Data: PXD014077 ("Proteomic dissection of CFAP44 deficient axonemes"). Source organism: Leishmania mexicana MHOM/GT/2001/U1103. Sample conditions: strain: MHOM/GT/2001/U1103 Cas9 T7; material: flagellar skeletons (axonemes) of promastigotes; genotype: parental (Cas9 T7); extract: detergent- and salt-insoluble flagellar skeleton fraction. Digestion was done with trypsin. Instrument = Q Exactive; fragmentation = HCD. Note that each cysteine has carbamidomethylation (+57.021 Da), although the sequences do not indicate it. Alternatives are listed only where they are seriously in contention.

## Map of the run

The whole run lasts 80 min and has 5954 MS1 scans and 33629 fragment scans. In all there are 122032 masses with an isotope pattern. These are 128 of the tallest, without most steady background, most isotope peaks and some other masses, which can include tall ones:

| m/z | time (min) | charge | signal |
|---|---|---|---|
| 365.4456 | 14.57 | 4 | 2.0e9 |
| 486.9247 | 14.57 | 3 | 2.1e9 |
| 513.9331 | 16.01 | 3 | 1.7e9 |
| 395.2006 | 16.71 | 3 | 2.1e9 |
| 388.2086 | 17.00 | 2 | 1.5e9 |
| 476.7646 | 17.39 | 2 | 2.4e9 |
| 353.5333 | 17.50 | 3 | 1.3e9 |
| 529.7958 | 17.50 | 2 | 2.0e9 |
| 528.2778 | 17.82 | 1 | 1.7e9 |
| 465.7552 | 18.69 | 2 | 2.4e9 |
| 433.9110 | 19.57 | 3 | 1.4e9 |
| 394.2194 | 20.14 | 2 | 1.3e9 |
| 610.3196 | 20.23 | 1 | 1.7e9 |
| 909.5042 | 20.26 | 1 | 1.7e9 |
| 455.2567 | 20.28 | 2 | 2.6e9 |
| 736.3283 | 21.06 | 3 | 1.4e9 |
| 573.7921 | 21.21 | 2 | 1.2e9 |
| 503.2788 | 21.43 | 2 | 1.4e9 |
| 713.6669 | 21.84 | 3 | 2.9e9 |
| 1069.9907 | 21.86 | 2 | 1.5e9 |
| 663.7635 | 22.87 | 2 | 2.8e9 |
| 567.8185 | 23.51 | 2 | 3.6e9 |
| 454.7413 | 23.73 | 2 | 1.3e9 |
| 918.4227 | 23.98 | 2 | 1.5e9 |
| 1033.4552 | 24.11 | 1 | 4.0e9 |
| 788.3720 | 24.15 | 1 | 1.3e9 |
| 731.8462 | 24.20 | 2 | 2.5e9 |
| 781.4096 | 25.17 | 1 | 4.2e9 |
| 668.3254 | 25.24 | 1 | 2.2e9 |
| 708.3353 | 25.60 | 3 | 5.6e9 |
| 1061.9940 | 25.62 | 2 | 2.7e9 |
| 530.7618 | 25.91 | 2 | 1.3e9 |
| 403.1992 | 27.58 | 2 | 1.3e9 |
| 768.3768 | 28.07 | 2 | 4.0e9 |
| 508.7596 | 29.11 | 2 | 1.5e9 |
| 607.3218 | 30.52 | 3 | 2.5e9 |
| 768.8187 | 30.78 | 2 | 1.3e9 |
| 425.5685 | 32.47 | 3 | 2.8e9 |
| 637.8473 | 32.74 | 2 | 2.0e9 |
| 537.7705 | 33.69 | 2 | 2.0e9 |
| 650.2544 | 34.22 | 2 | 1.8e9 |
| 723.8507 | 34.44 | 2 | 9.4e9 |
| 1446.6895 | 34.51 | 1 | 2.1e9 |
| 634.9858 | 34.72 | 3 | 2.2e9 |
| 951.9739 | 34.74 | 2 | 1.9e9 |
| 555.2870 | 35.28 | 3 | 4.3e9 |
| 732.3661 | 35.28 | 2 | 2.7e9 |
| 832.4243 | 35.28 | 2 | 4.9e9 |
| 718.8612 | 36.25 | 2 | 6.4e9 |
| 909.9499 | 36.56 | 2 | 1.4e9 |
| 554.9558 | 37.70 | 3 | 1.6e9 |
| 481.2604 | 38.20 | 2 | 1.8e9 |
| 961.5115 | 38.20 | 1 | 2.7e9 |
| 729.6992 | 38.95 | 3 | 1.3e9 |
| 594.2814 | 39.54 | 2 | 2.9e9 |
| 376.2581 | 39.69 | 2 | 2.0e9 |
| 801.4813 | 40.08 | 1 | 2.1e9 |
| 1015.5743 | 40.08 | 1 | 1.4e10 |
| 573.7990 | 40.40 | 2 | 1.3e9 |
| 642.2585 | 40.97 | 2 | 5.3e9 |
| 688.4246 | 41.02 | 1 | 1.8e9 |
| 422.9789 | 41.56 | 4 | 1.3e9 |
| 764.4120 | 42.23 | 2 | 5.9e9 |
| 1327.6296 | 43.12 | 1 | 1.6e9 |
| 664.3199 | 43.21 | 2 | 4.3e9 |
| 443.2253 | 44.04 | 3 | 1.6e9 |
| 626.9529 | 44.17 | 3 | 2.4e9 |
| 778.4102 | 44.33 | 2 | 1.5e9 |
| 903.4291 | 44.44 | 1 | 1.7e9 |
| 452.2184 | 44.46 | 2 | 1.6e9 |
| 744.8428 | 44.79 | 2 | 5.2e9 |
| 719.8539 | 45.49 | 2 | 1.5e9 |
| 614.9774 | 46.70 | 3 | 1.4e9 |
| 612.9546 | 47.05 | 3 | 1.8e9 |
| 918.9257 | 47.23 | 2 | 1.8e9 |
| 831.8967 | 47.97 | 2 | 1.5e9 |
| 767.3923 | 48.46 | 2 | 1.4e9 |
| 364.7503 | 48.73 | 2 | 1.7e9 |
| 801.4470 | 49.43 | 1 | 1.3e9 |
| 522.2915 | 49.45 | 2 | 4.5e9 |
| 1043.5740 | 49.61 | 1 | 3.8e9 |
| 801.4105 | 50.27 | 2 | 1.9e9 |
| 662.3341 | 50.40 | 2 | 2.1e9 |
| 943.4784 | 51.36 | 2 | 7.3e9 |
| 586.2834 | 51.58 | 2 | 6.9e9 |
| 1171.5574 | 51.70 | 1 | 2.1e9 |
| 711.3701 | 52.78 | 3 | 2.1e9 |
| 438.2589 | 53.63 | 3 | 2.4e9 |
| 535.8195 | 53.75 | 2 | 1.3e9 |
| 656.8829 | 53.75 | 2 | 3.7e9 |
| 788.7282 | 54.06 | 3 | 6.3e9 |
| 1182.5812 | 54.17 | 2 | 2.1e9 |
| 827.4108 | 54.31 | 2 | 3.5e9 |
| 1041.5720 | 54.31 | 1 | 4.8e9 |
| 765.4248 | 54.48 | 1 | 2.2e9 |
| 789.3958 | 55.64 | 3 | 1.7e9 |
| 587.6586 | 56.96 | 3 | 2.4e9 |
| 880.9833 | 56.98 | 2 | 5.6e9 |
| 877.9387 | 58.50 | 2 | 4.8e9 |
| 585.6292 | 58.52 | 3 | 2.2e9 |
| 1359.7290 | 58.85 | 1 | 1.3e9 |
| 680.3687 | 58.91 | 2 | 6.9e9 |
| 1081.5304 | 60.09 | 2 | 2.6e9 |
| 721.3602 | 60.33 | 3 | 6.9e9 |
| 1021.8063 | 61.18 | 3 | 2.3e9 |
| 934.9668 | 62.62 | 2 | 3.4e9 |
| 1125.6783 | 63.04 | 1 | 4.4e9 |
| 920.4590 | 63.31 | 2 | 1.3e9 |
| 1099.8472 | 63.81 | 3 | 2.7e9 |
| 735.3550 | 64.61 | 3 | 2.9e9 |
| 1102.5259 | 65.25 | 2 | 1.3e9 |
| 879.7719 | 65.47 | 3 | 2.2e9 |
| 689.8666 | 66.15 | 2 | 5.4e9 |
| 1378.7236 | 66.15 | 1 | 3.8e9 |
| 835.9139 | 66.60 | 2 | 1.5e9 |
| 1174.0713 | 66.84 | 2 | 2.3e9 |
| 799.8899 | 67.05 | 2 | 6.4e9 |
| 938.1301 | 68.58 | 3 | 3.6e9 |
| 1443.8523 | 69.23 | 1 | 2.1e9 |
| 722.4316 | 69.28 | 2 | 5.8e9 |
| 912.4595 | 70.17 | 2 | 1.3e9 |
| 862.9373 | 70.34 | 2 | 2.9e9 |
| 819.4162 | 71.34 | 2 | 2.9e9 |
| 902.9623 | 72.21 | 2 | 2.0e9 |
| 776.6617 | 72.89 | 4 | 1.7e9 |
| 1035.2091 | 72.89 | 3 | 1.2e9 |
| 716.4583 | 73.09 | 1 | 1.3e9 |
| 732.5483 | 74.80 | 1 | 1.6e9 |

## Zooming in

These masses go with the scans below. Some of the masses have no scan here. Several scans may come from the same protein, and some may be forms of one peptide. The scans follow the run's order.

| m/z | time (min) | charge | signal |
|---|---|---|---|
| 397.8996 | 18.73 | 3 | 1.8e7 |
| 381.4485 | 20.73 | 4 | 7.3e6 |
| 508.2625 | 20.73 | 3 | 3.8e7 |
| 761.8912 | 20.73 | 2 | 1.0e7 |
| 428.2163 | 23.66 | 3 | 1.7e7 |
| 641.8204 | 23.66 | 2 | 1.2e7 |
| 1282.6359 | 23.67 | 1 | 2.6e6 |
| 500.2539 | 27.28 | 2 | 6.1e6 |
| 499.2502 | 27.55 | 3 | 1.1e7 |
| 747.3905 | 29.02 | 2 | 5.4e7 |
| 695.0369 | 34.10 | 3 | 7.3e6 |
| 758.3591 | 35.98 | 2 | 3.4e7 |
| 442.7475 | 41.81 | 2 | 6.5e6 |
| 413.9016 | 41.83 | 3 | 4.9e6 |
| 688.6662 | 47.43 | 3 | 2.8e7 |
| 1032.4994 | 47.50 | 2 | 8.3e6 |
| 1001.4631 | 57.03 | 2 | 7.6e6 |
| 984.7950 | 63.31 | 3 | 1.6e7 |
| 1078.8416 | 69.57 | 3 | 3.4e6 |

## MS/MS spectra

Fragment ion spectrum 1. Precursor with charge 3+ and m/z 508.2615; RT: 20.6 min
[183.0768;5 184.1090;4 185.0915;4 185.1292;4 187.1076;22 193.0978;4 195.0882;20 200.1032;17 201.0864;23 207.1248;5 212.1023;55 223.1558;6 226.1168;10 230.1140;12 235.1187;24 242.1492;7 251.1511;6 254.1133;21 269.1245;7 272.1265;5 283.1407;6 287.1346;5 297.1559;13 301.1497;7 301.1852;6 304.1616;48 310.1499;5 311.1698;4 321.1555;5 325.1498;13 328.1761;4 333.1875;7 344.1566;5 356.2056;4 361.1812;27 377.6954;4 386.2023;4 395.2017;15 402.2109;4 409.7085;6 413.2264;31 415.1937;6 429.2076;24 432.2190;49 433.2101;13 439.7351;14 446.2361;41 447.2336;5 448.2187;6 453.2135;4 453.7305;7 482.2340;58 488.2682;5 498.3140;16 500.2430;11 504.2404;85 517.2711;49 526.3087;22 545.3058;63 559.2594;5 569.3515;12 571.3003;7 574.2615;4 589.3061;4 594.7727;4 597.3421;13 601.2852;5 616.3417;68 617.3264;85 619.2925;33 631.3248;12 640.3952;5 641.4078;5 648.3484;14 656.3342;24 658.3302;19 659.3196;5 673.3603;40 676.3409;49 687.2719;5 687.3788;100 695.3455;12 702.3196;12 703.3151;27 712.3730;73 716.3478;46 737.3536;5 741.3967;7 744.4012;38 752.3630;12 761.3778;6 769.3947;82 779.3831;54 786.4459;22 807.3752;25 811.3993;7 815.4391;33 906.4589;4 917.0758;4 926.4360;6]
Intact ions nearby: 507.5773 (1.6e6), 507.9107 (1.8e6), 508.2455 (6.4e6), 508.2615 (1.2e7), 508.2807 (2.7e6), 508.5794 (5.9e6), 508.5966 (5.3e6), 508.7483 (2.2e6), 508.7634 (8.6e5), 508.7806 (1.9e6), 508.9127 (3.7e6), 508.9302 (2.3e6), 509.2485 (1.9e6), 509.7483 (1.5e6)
Rank 1: RAQGLADGHLAEER
Confidence in the match: 99%
From: Calpain-like cysteine peptidase (LMXM_27_0510, E9AYV2)
Peaks accounted for:
mz,ion
617.3264,y5
504.2404,y4
769.3947,b8
712.3730,b7
304.1616,y2
413.2264,b4
526.3087,b5
498.3140,a5
433.2101,y3
597.3421,b6
569.3515,a6
695.3455,b7-NH3
752.3630,b8-NH3
811.3993,y7
242.1492,int(GLA)
741.3967,a8
453.7305,b9 2+
926.4360,y8
415.1937,y3-H2O
287.1346,y2-NH3
737.3536,y6-NH3
906.4589,b9
356.2056,b3
377.6954,y6 2+
Probable co-eluting peptide: RPYATSMPHSGYR (3+, m/z 508.25): y3 395.2017, y4 482.2340, b5 589.3061, y5 619.2925, b6 676.3409, y6 716.3478

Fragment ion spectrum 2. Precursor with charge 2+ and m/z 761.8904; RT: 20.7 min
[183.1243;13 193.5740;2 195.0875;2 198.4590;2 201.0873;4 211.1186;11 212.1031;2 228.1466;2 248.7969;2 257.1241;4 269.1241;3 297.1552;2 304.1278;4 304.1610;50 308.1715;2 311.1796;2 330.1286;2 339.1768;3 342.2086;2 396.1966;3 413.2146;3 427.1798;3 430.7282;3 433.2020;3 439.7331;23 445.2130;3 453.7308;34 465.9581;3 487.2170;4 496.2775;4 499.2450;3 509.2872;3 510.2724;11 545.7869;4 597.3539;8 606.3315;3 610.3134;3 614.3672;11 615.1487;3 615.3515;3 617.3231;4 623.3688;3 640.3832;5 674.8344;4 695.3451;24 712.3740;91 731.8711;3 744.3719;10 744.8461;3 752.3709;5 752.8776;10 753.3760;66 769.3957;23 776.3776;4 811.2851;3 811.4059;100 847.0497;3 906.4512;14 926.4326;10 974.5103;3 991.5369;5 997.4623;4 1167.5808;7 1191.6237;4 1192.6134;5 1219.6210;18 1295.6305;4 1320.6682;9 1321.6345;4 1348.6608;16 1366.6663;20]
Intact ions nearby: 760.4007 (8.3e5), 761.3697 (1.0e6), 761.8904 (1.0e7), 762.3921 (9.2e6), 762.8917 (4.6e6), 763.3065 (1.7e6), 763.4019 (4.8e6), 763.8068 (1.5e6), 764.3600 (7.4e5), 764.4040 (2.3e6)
The same neutral mass as scan 1, in a different charge state and at about the same time. The peaks in common include scan 1's b8, b9, b9 2+, y2, y3, y5, y7 and y8.
Rank 1: RAQGLADGHLAEER
Confidence in the match: 99%
From: Calpain-like cysteine peptidase (LMXM_27_0510, E9AYV2)
Peaks accounted for:
mz,ion
811.4059,y7
712.3740,b7
753.3760,p-NH3 2+
304.1610,y2
453.7308,b9 2+
695.3451,b7-NH3
769.3957,b8
1366.6663,y13
1219.6210,b12
1348.6608,b13
906.4512,b9
510.2724,b10 2+
211.1186,b2-NH3
752.8776,p-H2O 2+
926.4326,y8
1320.6682,a13
597.3539,b6
1167.5808,y11
752.3709,b8-NH3
1191.6237,a12
997.4623,y9
617.3231,y5
257.1241,int(AQG)
545.7869,b11 2+
674.8344,b13 2+
201.0873,int(AE)
1295.6305,y12
487.2170,y4-NH3
433.2020,y3
396.1966,b4-NH3
445.2130,b9-NH3 2+
339.1768,b3-NH3
610.3134,b12 2+
509.2872,b5-NH3
499.2450,y9 2+
308.1715,int(GHL)
330.1286,int(AEE)
228.1466,b2
195.0875,int(GH)

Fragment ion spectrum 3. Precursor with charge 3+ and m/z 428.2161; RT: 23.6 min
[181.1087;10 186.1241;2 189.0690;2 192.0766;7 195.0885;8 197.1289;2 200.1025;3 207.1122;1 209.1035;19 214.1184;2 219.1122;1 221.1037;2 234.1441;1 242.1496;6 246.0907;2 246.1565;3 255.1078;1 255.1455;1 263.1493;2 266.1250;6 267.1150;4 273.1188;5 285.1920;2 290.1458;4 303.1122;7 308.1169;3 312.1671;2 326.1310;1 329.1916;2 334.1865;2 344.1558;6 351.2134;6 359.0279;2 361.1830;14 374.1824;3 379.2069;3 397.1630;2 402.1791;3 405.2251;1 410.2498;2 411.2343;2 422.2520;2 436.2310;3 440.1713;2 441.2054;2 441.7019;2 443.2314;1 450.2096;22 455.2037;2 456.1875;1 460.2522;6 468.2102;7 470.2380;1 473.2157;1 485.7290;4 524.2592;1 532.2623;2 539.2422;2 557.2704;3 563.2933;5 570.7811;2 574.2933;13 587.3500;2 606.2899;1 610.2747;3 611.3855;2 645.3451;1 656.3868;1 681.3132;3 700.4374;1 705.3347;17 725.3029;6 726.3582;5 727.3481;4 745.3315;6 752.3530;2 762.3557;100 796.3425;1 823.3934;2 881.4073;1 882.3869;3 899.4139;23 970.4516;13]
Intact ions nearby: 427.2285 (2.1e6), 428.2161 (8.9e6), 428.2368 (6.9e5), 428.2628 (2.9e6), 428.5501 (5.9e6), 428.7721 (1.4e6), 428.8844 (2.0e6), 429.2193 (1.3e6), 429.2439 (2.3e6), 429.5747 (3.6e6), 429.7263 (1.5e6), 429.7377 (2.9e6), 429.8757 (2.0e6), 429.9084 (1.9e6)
Rank 1: AAGIAHGMNVADR
Confidence in the match: 99%
From: Calpain-like cysteine peptidase (LMXM_27_0510, E9AYV2)
Peaks accounted for:
mz,ion
762.3557,y7
899.4139,y8
450.2096,y8 2+
209.1035,int(AH)
705.3347,y6
361.1830,y3
970.4516,y9
574.2933,y5
181.1087,int(AH-CO)
195.0885,int(HG)
303.1122,int(GMN)
266.1250,int(AHG)
745.3315,y7-NH3
460.2522,y4
344.1558,y3-NH3
242.1496,int(AGI)
273.1188,y2-NH3
290.1458,y2
485.7290,y9 2+
379.2069,int(GIAH)
557.2704,y5-NH3
882.3869,y8-NH3
200.1025,b3
402.1791,int(GMNV)
214.1184,int(NV)
440.1713,int(HGMN)
570.7811,y11 2+
441.7019,y8-NH3 2+
186.1241,int(NV-CO)
246.0907,int(MN)
189.0690,int(GM)
441.2054,y8-H2O 2+
823.3934,b9
397.1630,int(AHGM)
881.4073,y8-H2O

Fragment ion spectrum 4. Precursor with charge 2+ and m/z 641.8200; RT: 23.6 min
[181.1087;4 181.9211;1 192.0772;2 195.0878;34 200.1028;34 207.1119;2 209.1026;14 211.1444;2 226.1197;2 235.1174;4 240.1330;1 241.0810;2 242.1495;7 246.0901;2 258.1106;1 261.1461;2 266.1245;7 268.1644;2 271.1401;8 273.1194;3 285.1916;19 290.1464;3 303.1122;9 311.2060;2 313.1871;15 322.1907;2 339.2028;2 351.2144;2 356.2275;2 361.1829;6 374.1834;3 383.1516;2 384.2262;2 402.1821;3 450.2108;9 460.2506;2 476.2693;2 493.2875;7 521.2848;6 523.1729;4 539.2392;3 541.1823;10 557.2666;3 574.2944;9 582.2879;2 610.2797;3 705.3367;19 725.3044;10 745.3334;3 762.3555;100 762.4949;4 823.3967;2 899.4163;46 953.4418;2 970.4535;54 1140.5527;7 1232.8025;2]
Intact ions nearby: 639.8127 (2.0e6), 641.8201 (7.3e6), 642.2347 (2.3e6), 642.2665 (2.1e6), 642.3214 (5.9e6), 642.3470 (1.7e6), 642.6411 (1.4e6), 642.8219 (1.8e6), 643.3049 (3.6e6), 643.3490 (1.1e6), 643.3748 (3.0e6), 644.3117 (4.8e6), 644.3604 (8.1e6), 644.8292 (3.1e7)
The same neutral mass as scan 3, at another charge and at about the same time. Recurring here: that scan's y3, y4, y5, y6, y7, y8, y8 2+ and y9.
Rank 1: AAGIAHGMNVADR
Confidence in the match: 99%
From: Calpain-like cysteine peptidase (LMXM_27_0510, E9AYV2)
Peaks accounted for:
mz,ion
762.3555,y7
970.4535,y9
899.4163,y8
195.0878,int(HG)
200.1028,b3
285.1916,a4
705.3367,y6
313.1871,b4
209.1026,int(AH)
303.1122,int(GMN)
574.2944,y5
450.2108,y8 2+
493.2875,a6
1140.5527,y11
266.1245,int(AHG)
242.1495,int(AGI)
521.2848,b6
361.1829,y3
181.1087,int(AH-CO)
557.2666,y5-NH3
273.1194,y2-NH3
745.3334,y7-NH3
402.1821,int(GMNV)
290.1464,y2
356.2275,a5
823.3967,b9
460.2506,y4
384.2262,b5
246.0901,int(MN)
261.1461,b6 2+

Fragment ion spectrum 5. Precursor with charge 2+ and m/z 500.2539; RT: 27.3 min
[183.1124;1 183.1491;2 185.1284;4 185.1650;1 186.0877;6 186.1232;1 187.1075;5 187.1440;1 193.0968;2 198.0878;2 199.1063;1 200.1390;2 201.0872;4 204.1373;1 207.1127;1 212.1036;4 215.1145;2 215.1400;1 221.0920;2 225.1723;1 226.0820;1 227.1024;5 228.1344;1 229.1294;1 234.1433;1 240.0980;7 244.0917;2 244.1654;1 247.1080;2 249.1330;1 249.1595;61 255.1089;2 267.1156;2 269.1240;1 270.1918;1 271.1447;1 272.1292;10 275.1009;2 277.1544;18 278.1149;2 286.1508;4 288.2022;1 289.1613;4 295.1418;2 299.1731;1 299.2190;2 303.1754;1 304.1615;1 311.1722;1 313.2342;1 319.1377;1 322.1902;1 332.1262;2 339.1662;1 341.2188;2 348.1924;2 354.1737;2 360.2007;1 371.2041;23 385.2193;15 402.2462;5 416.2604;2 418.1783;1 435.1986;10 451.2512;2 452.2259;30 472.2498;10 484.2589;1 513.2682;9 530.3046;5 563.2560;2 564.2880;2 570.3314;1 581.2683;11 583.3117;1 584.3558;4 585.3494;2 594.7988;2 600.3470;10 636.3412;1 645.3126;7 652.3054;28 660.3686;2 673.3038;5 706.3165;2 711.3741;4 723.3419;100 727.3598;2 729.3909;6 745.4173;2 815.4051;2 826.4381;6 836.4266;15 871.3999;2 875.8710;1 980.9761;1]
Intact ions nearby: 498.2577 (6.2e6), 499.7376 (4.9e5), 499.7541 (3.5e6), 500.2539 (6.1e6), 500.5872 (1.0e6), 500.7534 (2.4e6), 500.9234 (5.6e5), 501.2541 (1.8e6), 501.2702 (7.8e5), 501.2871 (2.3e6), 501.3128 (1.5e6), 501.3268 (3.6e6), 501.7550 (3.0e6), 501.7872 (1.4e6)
Rank 1: YLAAEYGGR
Confidence in the match: 90%
From: Calpain-like cysteine peptidase (LMXM_27_0510, E9AYV2)
Peaks accounted for:
mz,ion
723.3419,y7
249.1595,a2
452.2259,y4
652.3054,y6
277.1544,b2
836.4266,y8
581.2683,y5
435.1986,y4-NH3
201.0872,int(AE)
289.1613,y3
185.1284,int(LA)
193.0968,int(YG-CO)
706.3165,y7-NH3
348.1924,b3
221.0920,int(YG)
215.1145,y2-NH3
278.1149,int(YGG)
563.2560,y5-H2O

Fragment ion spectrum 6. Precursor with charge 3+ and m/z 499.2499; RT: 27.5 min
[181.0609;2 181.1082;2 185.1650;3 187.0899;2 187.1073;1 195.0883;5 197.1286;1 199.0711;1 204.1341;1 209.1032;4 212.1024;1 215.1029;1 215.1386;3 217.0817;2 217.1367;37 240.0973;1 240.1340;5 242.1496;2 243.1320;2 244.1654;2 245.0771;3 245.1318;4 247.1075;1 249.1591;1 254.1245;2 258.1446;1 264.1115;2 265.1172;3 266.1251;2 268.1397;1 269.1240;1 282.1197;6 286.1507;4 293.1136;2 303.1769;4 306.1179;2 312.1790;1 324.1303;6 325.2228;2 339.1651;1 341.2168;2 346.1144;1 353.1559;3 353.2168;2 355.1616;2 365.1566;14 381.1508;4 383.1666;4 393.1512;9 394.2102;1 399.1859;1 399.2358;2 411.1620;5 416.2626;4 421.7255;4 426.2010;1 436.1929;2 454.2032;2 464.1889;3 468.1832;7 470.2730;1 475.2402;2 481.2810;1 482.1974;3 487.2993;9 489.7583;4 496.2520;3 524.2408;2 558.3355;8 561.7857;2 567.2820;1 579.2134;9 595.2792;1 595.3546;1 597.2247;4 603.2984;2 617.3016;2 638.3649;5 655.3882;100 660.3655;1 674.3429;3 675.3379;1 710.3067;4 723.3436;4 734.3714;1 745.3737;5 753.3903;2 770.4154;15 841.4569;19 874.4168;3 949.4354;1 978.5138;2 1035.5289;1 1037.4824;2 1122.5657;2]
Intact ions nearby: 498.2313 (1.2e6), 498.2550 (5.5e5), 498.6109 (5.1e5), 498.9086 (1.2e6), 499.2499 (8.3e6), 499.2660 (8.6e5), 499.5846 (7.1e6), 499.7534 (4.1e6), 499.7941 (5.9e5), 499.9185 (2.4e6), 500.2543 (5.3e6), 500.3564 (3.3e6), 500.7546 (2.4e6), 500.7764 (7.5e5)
Rank 1: MLESGHADPAALQR
Confidence in the match: 99%
From: Calpain-like cysteine peptidase (LMXM_27_0510, E9AYV2)
Peaks accounted for:
mz,ion
655.3882,y6
217.1367,a2
841.4569,y8
770.4154,y7
487.2993,y4
558.3355,y5
282.1197,int(SGH)
324.1303,int(HAD)
195.0883,int(GH)
638.3649,y6-NH3
240.1340,int(PAA)
411.1620,int(ESGH)
381.1508,int(GHAD)
416.2626,y3
209.1032,int(HA)
286.1507,y2-NH3
245.1318,b2
303.1769,y2
489.7583,y9 2+
215.1386,int(LE-CO)
353.1559,int(SGHA)
674.3429,y13-NH3 2+
617.3016,y12-H2O 2+
264.1115,int(SGH-H2O)
399.2358,y3-NH3
243.1320,int(LE)
266.1251,int(GHA)
217.0817,int(ES)
242.1496,int(LQ)
353.2168,int(PAAL)
1122.5657,y11
978.5138,y9
181.1082,int(HA-CO)
561.7857,y11 2+
355.1616,int(ADPA)
753.3903,y7-NH3
470.2730,y4-NH3
1035.5289,y10
199.0711,int(ES-H2O)

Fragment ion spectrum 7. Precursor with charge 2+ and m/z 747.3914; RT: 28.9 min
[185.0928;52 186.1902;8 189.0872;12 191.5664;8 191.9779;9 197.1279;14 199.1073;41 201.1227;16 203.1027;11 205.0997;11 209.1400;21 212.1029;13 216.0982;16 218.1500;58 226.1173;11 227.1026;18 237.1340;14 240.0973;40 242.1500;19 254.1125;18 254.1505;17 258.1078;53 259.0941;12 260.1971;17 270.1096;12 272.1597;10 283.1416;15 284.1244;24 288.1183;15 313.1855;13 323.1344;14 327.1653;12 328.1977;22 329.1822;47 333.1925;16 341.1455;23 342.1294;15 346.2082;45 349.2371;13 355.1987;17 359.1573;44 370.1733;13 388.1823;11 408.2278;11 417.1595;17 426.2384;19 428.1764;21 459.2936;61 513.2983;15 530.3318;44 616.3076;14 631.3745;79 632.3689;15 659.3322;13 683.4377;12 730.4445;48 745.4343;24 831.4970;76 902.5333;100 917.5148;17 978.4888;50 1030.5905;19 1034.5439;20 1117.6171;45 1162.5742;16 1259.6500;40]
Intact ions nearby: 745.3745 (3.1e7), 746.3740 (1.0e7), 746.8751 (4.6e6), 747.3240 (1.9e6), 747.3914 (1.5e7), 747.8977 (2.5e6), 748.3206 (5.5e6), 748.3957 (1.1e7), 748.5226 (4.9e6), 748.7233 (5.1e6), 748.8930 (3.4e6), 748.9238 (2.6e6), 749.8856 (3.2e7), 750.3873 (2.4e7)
Rank 1: SSTTSQATVTALQAK
Confidence in the match: 99%
From: Calpain-like cysteine peptidase (LMXM_27_0510, E9AYV2)
Peaks accounted for:
mz,ion
902.5333,y9
631.3745,y6
831.4970,y8
459.2936,y4
218.1500,y2
258.1078,b3-H2O
185.0928,int(TT-H2O)
730.4445,y7
329.1822,y3-NH3
346.2082,y3
1117.6171,y11
359.1573,b4-H2O
530.3318,y5
328.1977,y3-H2O
1030.5905,y10
242.1500,int(LQ)
254.1505,int(ATV-H2O)
216.0982,int(SQ)
201.1227,y2-NH3
513.2983,y5-NH3
313.1855,int(ALQ)
189.0872,int(ST)
203.1027,int(TT)
388.1823,int(TSQA)
272.1597,int(ATV)

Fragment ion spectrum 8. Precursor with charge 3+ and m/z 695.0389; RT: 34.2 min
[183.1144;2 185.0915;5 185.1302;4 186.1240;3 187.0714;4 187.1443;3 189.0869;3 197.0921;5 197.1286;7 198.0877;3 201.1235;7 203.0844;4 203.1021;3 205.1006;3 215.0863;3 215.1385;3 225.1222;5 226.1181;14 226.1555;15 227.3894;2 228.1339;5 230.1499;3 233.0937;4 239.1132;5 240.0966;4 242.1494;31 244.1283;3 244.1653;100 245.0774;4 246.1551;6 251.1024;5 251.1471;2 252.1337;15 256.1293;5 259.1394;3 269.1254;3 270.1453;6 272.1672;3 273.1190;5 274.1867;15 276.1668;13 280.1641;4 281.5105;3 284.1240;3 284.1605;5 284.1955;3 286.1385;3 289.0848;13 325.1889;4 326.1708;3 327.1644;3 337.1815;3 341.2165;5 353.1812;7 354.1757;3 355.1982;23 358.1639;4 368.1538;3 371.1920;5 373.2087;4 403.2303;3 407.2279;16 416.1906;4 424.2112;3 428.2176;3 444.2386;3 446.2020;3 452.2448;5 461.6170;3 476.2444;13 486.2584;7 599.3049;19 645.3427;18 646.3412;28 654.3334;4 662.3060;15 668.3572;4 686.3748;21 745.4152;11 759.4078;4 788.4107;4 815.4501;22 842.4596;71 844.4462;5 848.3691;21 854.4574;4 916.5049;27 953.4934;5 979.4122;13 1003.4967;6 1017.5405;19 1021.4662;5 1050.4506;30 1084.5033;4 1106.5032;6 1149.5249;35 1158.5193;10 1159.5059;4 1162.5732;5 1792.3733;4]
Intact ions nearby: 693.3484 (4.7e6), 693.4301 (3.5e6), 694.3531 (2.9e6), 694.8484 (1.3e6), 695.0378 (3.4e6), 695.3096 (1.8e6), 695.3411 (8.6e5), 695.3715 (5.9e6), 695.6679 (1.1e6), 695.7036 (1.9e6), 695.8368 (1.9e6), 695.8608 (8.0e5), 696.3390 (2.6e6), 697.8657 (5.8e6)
Rank 1: VTKDELPATSAQPVSSVEPK
Confidence in the match: 90%
From: Ribosomal RNA-processing protein 7 C-terminal domain-containing protein (LMXM_35_2470, E9B6C6)
Peaks accounted for:
mz,ion
244.1653,y2
842.4596,y8
646.3412,y6
355.1982,y3-H2O
686.3748,b6
599.3049,int(PVSSVE)
252.1337,int(PAT-H2O)
226.1555,y2-H2O
745.4152,y7
201.1235,b2
486.2584,int(KDEL)
270.1453,int(PAT)
284.1605,int(PVS)
953.4934,y9-NH3
371.1920,int(PVSS)
358.1639,int(DEL)
373.2087,y3
668.3572,b6-H2O
854.4574,b8
325.1889,int(QPV)
428.2176,int(PATSA)
444.2386,b4
326.1708,int(VEP)
183.1144,b2-H2O
Probable co-eluting peptide: TGNTTTGISVFHR (2+, m/z 695.86): b3 273.1190, y5 645.3427, y7 815.4501, y8 916.5049

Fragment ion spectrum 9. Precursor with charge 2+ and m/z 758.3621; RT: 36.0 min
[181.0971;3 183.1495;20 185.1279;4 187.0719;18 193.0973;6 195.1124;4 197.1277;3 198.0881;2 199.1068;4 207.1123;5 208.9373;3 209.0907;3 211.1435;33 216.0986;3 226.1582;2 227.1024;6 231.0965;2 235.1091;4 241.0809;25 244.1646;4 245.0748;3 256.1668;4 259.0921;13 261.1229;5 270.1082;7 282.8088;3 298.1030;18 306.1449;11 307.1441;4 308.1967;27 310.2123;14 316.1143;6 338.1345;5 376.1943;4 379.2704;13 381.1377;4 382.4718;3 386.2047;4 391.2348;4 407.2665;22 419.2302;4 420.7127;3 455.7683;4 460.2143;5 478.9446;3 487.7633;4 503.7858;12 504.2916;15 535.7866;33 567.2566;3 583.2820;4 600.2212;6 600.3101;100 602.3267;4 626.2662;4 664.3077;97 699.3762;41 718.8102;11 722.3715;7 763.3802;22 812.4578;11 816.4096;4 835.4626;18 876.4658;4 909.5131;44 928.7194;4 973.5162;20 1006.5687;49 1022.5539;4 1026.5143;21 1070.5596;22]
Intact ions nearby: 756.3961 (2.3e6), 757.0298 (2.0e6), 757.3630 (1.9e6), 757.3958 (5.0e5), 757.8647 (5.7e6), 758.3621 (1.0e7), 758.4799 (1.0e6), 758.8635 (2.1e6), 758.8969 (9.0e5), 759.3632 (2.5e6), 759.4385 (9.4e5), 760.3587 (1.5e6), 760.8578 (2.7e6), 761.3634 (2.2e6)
Rank 1: EGEEPPLVPTM[Oxidation]SGR isolated at M+1
Confidence in the match: 99%
From: Histone chaperone RTT106/FACT complex subunit SPT16-like middle domain-containing protein (LMXM_31_0210, E9B2E2)
Peaks accounted for:
mz,ion
600.3101,y11 2+
664.3077,y6
1006.5687,y10-CH4SO
909.5131,y9-CH4SO
699.3762,y7-CH4SO
535.7866,y10 2+
308.1967,int(PPL)
407.2665,int(PPLV)
1070.5596,y10
763.3802,y7
973.5162,y9
187.0719,b2
298.1030,b3-H2O
504.2916,y10-CH4SO 2+ isotope
310.2123,int(PLV)
503.7858,y10-CH4SO 2+
316.1143,b3
876.4658,y8
567.2566,y5

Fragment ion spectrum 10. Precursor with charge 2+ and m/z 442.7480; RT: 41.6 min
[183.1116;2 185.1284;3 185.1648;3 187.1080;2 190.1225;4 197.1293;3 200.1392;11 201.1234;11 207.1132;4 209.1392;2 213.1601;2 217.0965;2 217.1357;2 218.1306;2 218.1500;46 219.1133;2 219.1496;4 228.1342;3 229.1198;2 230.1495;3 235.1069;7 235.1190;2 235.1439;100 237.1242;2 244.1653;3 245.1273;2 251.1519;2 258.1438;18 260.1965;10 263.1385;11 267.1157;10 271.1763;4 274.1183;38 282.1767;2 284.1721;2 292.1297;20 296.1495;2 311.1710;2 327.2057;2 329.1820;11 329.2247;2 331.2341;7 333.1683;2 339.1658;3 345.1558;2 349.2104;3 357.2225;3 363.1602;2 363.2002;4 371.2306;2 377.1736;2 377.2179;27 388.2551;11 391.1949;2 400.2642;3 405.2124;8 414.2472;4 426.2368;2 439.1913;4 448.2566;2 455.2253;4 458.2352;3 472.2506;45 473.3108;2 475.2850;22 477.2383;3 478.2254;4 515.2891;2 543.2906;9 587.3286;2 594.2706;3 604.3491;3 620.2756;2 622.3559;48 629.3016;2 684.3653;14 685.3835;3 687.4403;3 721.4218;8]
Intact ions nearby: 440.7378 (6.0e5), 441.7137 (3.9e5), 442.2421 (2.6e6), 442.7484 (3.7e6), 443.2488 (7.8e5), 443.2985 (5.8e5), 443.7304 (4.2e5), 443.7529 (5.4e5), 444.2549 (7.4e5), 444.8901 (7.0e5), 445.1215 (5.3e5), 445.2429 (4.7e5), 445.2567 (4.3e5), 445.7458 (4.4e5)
Rank 1: YVFSGIAK
Confidence in the match: 99%
From: Histone chaperone RTT106/FACT complex subunit SPT16-like middle domain-containing protein (LMXM_31_0210, E9B2E2)
Peaks accounted for:
mz,ion
235.1439,a2
622.3559,y6
218.1500,y2
274.1183,int(FSG-H2O)
475.2850,y5
292.1297,int(FSG)
258.1438,int(SGI)
388.2551,y4
201.1234,y2-NH3
263.1385,b2
200.1392,y2-H2O
329.1820,int(SGIA)
405.2124,int(FSGI)
721.4218,y7
331.2341,y3
235.1069,int(FS)
207.1132,int(FS-CO)
185.1284,int(IA)
604.3491,y6-H2O
217.0965,int(FS-H2O)
391.1949,int(VFSG)
245.1273,b2-H2O
371.2306,y4-NH3

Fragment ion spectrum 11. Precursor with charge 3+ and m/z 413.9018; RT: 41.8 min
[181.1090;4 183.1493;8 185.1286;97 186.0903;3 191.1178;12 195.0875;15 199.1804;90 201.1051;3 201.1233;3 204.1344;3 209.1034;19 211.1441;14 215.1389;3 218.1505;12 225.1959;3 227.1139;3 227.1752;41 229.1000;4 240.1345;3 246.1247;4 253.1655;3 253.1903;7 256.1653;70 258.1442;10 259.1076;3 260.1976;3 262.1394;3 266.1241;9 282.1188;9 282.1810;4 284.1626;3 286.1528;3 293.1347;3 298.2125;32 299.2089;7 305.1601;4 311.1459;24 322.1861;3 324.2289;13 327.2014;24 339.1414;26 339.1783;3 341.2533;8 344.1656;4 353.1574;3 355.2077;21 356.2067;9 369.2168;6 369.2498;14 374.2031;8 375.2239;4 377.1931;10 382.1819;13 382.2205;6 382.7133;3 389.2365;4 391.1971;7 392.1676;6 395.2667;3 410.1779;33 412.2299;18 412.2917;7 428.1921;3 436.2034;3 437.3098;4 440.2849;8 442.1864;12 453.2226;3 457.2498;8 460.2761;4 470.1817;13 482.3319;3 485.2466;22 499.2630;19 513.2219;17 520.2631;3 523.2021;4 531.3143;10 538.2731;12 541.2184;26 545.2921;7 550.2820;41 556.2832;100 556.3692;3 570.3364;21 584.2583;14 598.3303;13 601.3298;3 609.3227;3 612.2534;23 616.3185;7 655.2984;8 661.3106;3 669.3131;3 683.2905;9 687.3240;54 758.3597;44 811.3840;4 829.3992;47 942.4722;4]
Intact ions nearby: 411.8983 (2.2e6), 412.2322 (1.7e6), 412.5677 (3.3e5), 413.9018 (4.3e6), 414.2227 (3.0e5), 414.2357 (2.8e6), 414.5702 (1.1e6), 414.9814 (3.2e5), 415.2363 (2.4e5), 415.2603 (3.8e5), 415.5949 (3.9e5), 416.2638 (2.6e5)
Rank 1: LLALAAMGSGHAK
Confidence in the match: 99%
From: Histone chaperone RTT106/FACT complex subunit SPT16-like middle domain-containing protein (LMXM_31_0210, E9B2E2)
Peaks accounted for:
mz,ion
556.2832,y6
199.1804,a2
256.1653,int(ALA)
687.3240,y7
829.3992,y9
758.3597,y8
227.1752,b2
298.2125,b3
339.1414,int(GSGH)
327.2014,int(ALAA)
355.2077,y3
499.2630,y5
412.2299,y4
369.2498,int(LALA)
218.1505,y2
538.2731,y6-H2O
282.1188,int(SGH)
266.1241,int(GHA)
344.1656,y7 2+
811.3840,y9-H2O
942.4722,y10
669.3131,y7-H2O
353.1574,int(SGHA)
482.3319,b5
201.1233,y2-NH3
Probable co-eluting peptide: ERAQLLAAIEK (3+, m/z 414.58): b2 286.1528, y3 389.2365, y4 460.2761, b4 485.2466, y5 531.3143, b5 598.3303

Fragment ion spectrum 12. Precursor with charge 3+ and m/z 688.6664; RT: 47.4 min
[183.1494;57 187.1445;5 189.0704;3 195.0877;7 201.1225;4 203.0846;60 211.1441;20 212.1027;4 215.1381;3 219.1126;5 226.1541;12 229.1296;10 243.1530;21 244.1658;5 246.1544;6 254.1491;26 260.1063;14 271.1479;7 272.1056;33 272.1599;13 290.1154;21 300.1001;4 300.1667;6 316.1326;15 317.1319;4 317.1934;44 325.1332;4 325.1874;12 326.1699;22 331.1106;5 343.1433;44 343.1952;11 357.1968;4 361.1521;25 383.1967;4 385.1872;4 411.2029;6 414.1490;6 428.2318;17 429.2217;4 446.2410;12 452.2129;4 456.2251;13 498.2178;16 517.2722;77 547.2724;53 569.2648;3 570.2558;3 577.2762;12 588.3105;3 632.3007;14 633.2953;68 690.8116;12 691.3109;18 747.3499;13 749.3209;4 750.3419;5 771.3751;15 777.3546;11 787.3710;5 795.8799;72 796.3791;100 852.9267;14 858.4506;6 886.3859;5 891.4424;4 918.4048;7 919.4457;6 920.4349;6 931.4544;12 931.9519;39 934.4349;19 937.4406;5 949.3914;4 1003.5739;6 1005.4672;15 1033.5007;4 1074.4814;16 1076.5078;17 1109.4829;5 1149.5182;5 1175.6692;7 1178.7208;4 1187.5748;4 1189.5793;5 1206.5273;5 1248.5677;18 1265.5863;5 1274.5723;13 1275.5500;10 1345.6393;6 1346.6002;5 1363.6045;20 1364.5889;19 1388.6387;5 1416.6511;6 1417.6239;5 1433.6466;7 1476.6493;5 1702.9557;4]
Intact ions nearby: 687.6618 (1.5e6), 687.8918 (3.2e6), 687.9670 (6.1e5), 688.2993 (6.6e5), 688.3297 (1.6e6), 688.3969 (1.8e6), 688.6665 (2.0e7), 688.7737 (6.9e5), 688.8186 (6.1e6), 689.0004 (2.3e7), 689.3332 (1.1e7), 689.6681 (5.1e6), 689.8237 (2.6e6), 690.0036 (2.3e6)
Rank 1: AMGTLPLDGDAAYRDAEAAR
Confidence in the match: 99%
From: Calpain-like cysteine peptidase (LMXM_27_0510, E9AYV2)
Peaks accounted for:
mz,ion
796.3791,y15 2+ isotope
517.2722,y5
795.8799,y15 2+
633.2953,y12 2+
203.0846,b2
183.1494,int(LP-CO)
547.2724,y10 2+
343.1433,b4-H2O
317.1934,y3
272.1056,int(MGT-H2O)
254.1491,int(GTL-H2O)
361.1521,b4
326.1699,int(PLD)
290.1154,int(MGT)
211.1441,int(LP)
934.4349,y8-NH3
1248.5677,y12-NH3
691.3109,y13 2+ isotope
1076.5078,y10-NH3
498.2178,int(PLDGD)
771.3751,y7-NH3
1005.4672,y9-NH3
632.3007,y6
260.1063,b3
456.2251,b5-H2O
747.3499,y14 2+
272.1599,int(GTL)
931.4544,y18 2+
446.2410,y4
690.8116,y13 2+
229.1296,y2-NH3
246.1544,y2
300.1667,y3-NH3
787.3710,y15-NH3 2+
187.1445,int(TL-CO)
1265.5863,y12
215.1381,int(TL)
189.0704,int(MG)

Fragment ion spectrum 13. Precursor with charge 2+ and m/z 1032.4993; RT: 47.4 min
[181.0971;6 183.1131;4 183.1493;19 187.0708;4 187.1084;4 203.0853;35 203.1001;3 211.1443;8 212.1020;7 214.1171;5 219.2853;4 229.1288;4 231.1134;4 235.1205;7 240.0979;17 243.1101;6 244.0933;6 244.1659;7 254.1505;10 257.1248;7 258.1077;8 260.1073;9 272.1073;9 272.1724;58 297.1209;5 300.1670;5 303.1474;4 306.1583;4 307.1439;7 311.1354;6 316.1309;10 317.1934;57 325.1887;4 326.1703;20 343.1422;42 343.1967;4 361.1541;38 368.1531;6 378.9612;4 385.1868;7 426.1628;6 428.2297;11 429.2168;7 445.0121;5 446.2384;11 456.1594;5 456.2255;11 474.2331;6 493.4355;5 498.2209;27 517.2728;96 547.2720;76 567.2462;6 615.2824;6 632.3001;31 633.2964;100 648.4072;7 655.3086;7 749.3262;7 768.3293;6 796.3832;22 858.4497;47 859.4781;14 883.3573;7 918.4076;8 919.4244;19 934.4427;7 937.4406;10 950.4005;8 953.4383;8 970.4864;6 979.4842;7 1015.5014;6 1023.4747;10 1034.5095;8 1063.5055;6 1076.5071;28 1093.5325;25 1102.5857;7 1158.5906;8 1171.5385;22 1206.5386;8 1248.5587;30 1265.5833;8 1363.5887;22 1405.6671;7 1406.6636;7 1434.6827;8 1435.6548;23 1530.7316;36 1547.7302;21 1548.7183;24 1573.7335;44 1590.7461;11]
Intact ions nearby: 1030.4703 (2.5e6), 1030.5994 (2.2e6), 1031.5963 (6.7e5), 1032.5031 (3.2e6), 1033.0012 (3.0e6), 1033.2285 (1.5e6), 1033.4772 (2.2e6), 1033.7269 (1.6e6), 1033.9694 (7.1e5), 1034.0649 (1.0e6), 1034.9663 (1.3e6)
The same neutral mass as scan 12, at another charge and at about the same time. Shared peaks include that scan's b4, y3, y4, y5, y6, y10 2+, y12 and y12 2+.
Rank 1: AMGTLPLDGDAAYRDAEAAR
Confidence in the match: 99%
From: Calpain-like cysteine peptidase (LMXM_27_0510, E9AYV2)
Peaks accounted for:
mz,ion
633.2964,y12 2+
517.2728,y5
547.2720,y10 2+
317.1934,y3
1573.7335,y15-NH3
343.1422,b4-H2O
361.1541,b4
203.0853,b2
632.3001,y6
1248.5587,y12-NH3
1076.5071,y10-NH3
498.2209,int(PLDGD)
1093.5325,y10
1363.5887,y13-NH3
1547.7302,b15
326.1703,int(PLD)
183.1493,int(LP-CO)
446.2384,y4
1590.7461,y15
456.2255,b5-H2O
428.2297,y4-H2O
1023.4747,p-H2O 2+
260.1073,b3
211.1443,int(LP)
1265.5833,y12
953.4383,b10-H2O
258.1077,int(DAA)
429.2168,y4-NH3
934.4427,y8-NH3
474.2331,b5
615.2824,y6-NH3
244.0933,int(GDA)
300.1670,y3-NH3
229.1288,y2-NH3
187.0708,int(DA)

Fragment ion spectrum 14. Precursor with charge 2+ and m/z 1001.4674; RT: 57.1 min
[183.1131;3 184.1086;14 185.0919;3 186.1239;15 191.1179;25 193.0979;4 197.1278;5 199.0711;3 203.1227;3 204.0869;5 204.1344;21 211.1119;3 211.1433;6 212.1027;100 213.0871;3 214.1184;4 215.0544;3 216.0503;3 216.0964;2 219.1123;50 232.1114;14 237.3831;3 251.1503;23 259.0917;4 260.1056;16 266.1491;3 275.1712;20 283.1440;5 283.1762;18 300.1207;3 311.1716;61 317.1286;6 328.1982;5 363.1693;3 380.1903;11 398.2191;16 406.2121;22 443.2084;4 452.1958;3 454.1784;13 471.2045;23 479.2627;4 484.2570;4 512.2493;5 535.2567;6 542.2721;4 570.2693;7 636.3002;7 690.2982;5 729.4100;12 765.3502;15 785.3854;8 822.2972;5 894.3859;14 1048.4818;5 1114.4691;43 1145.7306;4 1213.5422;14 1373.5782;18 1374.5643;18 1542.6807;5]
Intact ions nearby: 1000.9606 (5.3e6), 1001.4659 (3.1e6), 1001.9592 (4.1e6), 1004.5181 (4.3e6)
Rank 1: FAVPNVCVGYEETEMAGK isolated at M+1
Confidence in the match: 98%
From: Histone chaperone RTT106/FACT complex subunit SPT16-like middle domain-containing protein (LMXM_31_0210, E9B2E2)
Peaks accounted for:
mz,ion
311.1716,int(VPN)
219.1123,b2
1114.4691,y10
191.1179,a2
471.2045,int(PNVC)
406.2121,y4
204.1344,y2
275.1712,y3
1373.5782,y12
260.1056,int(MAG)
765.3502,y7
186.1239,y2-H2O
1213.5422,y11
894.3859,y8
570.2693,int(PNVCV)
636.3002,y6
317.1286,int(CVG)
535.2567,y5
512.2493,b5-NH3

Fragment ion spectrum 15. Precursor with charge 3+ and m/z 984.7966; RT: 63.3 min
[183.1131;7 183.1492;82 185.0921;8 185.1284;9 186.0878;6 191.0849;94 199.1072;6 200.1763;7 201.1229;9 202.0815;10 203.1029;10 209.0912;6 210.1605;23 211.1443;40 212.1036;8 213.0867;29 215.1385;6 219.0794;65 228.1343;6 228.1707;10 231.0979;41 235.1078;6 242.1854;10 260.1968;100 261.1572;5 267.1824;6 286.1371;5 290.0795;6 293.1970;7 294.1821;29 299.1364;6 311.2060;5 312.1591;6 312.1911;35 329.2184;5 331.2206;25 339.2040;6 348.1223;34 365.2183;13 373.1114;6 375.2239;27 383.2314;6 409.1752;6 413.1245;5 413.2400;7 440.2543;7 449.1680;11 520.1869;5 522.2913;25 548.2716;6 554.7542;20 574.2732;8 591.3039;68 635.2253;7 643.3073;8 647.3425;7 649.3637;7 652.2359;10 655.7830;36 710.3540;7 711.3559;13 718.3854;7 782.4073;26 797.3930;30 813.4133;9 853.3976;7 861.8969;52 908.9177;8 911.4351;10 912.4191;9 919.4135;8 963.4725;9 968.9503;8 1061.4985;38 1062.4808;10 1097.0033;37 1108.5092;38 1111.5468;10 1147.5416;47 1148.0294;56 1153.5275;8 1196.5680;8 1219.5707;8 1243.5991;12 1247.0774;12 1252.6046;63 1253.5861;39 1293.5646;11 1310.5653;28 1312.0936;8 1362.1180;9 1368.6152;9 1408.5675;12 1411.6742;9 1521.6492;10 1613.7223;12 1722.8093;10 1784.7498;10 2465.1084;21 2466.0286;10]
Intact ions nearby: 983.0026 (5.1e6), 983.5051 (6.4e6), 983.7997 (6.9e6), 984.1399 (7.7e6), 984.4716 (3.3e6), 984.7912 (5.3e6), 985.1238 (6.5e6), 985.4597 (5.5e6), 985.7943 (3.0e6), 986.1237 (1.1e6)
Rank 1: SMETPLTAGQVDALLDSDTETADMERR
Confidence in the match: 90%
From: Calpain-like cysteine peptidase (LMXM_27_0510, E9AYV2)
Peaks accounted for:
mz,ion
191.0849,a2
183.1492,int(PL-CO)
591.3039,y4
219.0794,b2
1252.6046,y23 2+
861.8969,y15 2+
1147.5416,y21 2+
231.0979,int(ET)
211.1443,int(PL)
1061.4985,y19 2+
1108.5092,y9
1097.0033,y20 2+
655.7830,y11 2+
312.1911,int(TPL)
348.1223,b3
294.1821,int(TPL-H2O)
213.0867,int(ET-H2O)
1310.5653,y11
331.2206,y2
554.7542,y9 2+
1408.5675,y12-NH3
1243.5991,y23-H2O 2+
449.1680,b4
1722.8093,y15
203.1029,int(ET-CO)
1521.6492,y13-NH3
185.1284,int(AL)
968.9503,y17 2+
919.4135,y16 2+
574.2732,y4-NH3
440.2543,int(PLTAG)
853.3976,y15-NH3 2+
413.2400,int(TPLT)
186.0878,int(GQ)
383.2314,int(PLTA)
199.1072,int(TP)
228.1343,int(QV)
215.1385,int(LT)

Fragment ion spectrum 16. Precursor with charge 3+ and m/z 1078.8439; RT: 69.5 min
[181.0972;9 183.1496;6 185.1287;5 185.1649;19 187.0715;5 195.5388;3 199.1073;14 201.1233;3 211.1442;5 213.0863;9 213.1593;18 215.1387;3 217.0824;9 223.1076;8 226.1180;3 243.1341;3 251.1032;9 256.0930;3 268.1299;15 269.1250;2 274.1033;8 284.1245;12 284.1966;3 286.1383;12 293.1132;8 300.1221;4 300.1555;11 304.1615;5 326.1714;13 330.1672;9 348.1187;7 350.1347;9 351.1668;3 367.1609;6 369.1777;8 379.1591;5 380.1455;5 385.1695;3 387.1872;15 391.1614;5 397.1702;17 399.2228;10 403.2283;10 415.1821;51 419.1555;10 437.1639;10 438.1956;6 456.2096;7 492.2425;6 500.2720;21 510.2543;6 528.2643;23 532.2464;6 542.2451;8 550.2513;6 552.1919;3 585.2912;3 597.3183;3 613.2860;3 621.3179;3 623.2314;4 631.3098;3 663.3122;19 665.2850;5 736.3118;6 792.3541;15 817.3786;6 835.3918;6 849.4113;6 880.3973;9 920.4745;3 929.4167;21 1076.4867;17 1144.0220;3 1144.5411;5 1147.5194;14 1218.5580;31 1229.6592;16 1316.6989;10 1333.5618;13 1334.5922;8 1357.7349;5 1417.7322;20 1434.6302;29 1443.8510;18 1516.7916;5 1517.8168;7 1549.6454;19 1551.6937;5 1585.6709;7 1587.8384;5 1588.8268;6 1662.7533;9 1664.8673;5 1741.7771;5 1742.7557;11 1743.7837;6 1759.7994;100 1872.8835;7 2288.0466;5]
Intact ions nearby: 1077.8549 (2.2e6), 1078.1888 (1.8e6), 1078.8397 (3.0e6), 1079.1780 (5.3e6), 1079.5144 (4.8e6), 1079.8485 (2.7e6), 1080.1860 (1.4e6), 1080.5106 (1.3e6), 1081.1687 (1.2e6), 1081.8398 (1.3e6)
Rank 1: VLADSYEGIPTSELPLDTDAAFHEMEVER
Confidence in the match: 99%
From: Calpain-like cysteine peptidase (LMXM_27_0510, E9AYV2)
Peaks accounted for:
mz,ion
1759.7994,y15
415.1821,int(PTSE)
1218.5580,y10
1434.6302,y12
528.2643,int(PTSEL)
929.4167,y7
185.1649,a2
663.3122,y5
1549.6454,y13
213.1593,b2
1076.4867,y8
268.1299,int(PTS-H2O)
387.1872,int(LADS)
792.3541,y6
1147.5194,y9
199.1073,int(PT)
1333.5618,y11
326.1714,int(PLD)
286.1383,int(PTS)
300.1555,int(LAD)
1742.7557,y15-NH3
399.2228,b4
403.2283,y3
437.1639,int(ADSY)
880.3973,y15 2+
251.1032,int(SY)
217.0824,int(SE)
330.1672,int(SEL)
1662.7533,y14
181.0972,int(PT-H2O)
350.1347,int(YEG)
542.2451,int(PLDTD)
223.1076,int(SY-CO)
274.1033,int(ADS)
293.1132,int(YE)
1872.8835,y16
456.2096,y7-H2O 2+
817.3786,b8-H2O
835.3918,b8
183.1496,int(IP-CO)
1741.7771,y15-H2O
185.1287,int(LA)
380.1455,int(SYE)
211.1442,int(IP)
187.0715,int(AD)
304.1615,y2
631.3098,b6-H2O
243.1341,int(EL)
613.2860,int(PLDTDA)
284.1966,b3
256.0930,int(ADS-H2O)
215.1387,int(EL-CO)
1144.0220,y20 2+

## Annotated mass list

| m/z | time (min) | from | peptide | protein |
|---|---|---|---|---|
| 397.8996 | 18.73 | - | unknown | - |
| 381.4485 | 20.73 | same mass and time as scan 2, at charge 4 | RAQGLADGHLAEER | Calpain-like cysteine peptidase (E9AYV2) |
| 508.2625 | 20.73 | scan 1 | RAQGLADGHLAEER | Calpain-like cysteine peptidase (E9AYV2) |
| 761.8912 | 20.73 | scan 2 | RAQGLADGHLAEER | Calpain-like cysteine peptidase (E9AYV2) |
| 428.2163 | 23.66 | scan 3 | AAGIAHGMNVADR | Calpain-like cysteine peptidase (E9AYV2) |
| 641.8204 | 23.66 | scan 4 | AAGIAHGMNVADR | Calpain-like cysteine peptidase (E9AYV2) |
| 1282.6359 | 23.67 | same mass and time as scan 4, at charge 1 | AAGIAHGMNVADR | Calpain-like cysteine peptidase (E9AYV2) |
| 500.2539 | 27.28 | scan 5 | YLAAEYGGR | Calpain-like cysteine peptidase (E9AYV2) |
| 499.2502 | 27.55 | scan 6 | MLESGHADPAALQR | Calpain-like cysteine peptidase (E9AYV2) |
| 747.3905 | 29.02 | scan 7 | SSTTSQATVTALQAK | Calpain-like cysteine peptidase (E9AYV2) |
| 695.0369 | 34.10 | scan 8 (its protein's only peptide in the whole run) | VTKDELPATSAQPVSSVEPK | Ribosomal RNA-processing protein 7 C-terminal domain-containing protein (E9B6C6) (rests on one peptide) |
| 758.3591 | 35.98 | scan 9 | EGEEPPLVPTM[Oxidation]SGR isolated at M+1 | Histone chaperone RTT106/FACT complex subunit SPT16-like middle domain-containing protein (E9B2E2) |
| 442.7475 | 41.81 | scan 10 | YVFSGIAK | Histone chaperone RTT106/FACT complex subunit SPT16-like middle domain-containing protein (E9B2E2) |
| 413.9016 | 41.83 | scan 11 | LLALAAMGSGHAK | Histone chaperone RTT106/FACT complex subunit SPT16-like middle domain-containing protein (E9B2E2) |
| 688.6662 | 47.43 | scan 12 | AMGTLPLDGDAAYRDAEAAR | Calpain-like cysteine peptidase (E9AYV2) |
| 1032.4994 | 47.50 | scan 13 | AMGTLPLDGDAAYRDAEAAR | Calpain-like cysteine peptidase (E9AYV2) |
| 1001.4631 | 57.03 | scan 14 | FAVPNVCVGYEETEMAGK isolated at M+1 | Histone chaperone RTT106/FACT complex subunit SPT16-like middle domain-containing protein (E9B2E2) |
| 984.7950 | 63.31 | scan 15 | SMETPLTAGQVDALLDSDTETADMERR | Calpain-like cysteine peptidase (E9AYV2) |
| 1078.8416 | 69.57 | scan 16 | VLADSYEGIPTSELPLDTDAAFHEMEVER | Calpain-like cysteine peptidase (E9AYV2) |

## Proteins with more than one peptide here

- Scans 1, 2, 3, 4, 5, 6, 7, 12, 13, 15 and 16: 8 peptides of Calpain-like cysteine peptidase (LMXM_27_0510, E9AYV2). These scans cover residues 1446-1460, 1480-1508, 1550-1576, 1601-1614, 1617-1645, 1648-1661 and 1670-1682 of its 4341 residues.
- Scans 9, 10, 11 and 14: 4 peptides of Histone chaperone RTT106/FACT complex subunit SPT16-like middle domain-containing protein (LMXM_31_0210, E9B2E2). These scans cover residues 97-114, 144-156, 290-303 and 403-410 of its 530 residues.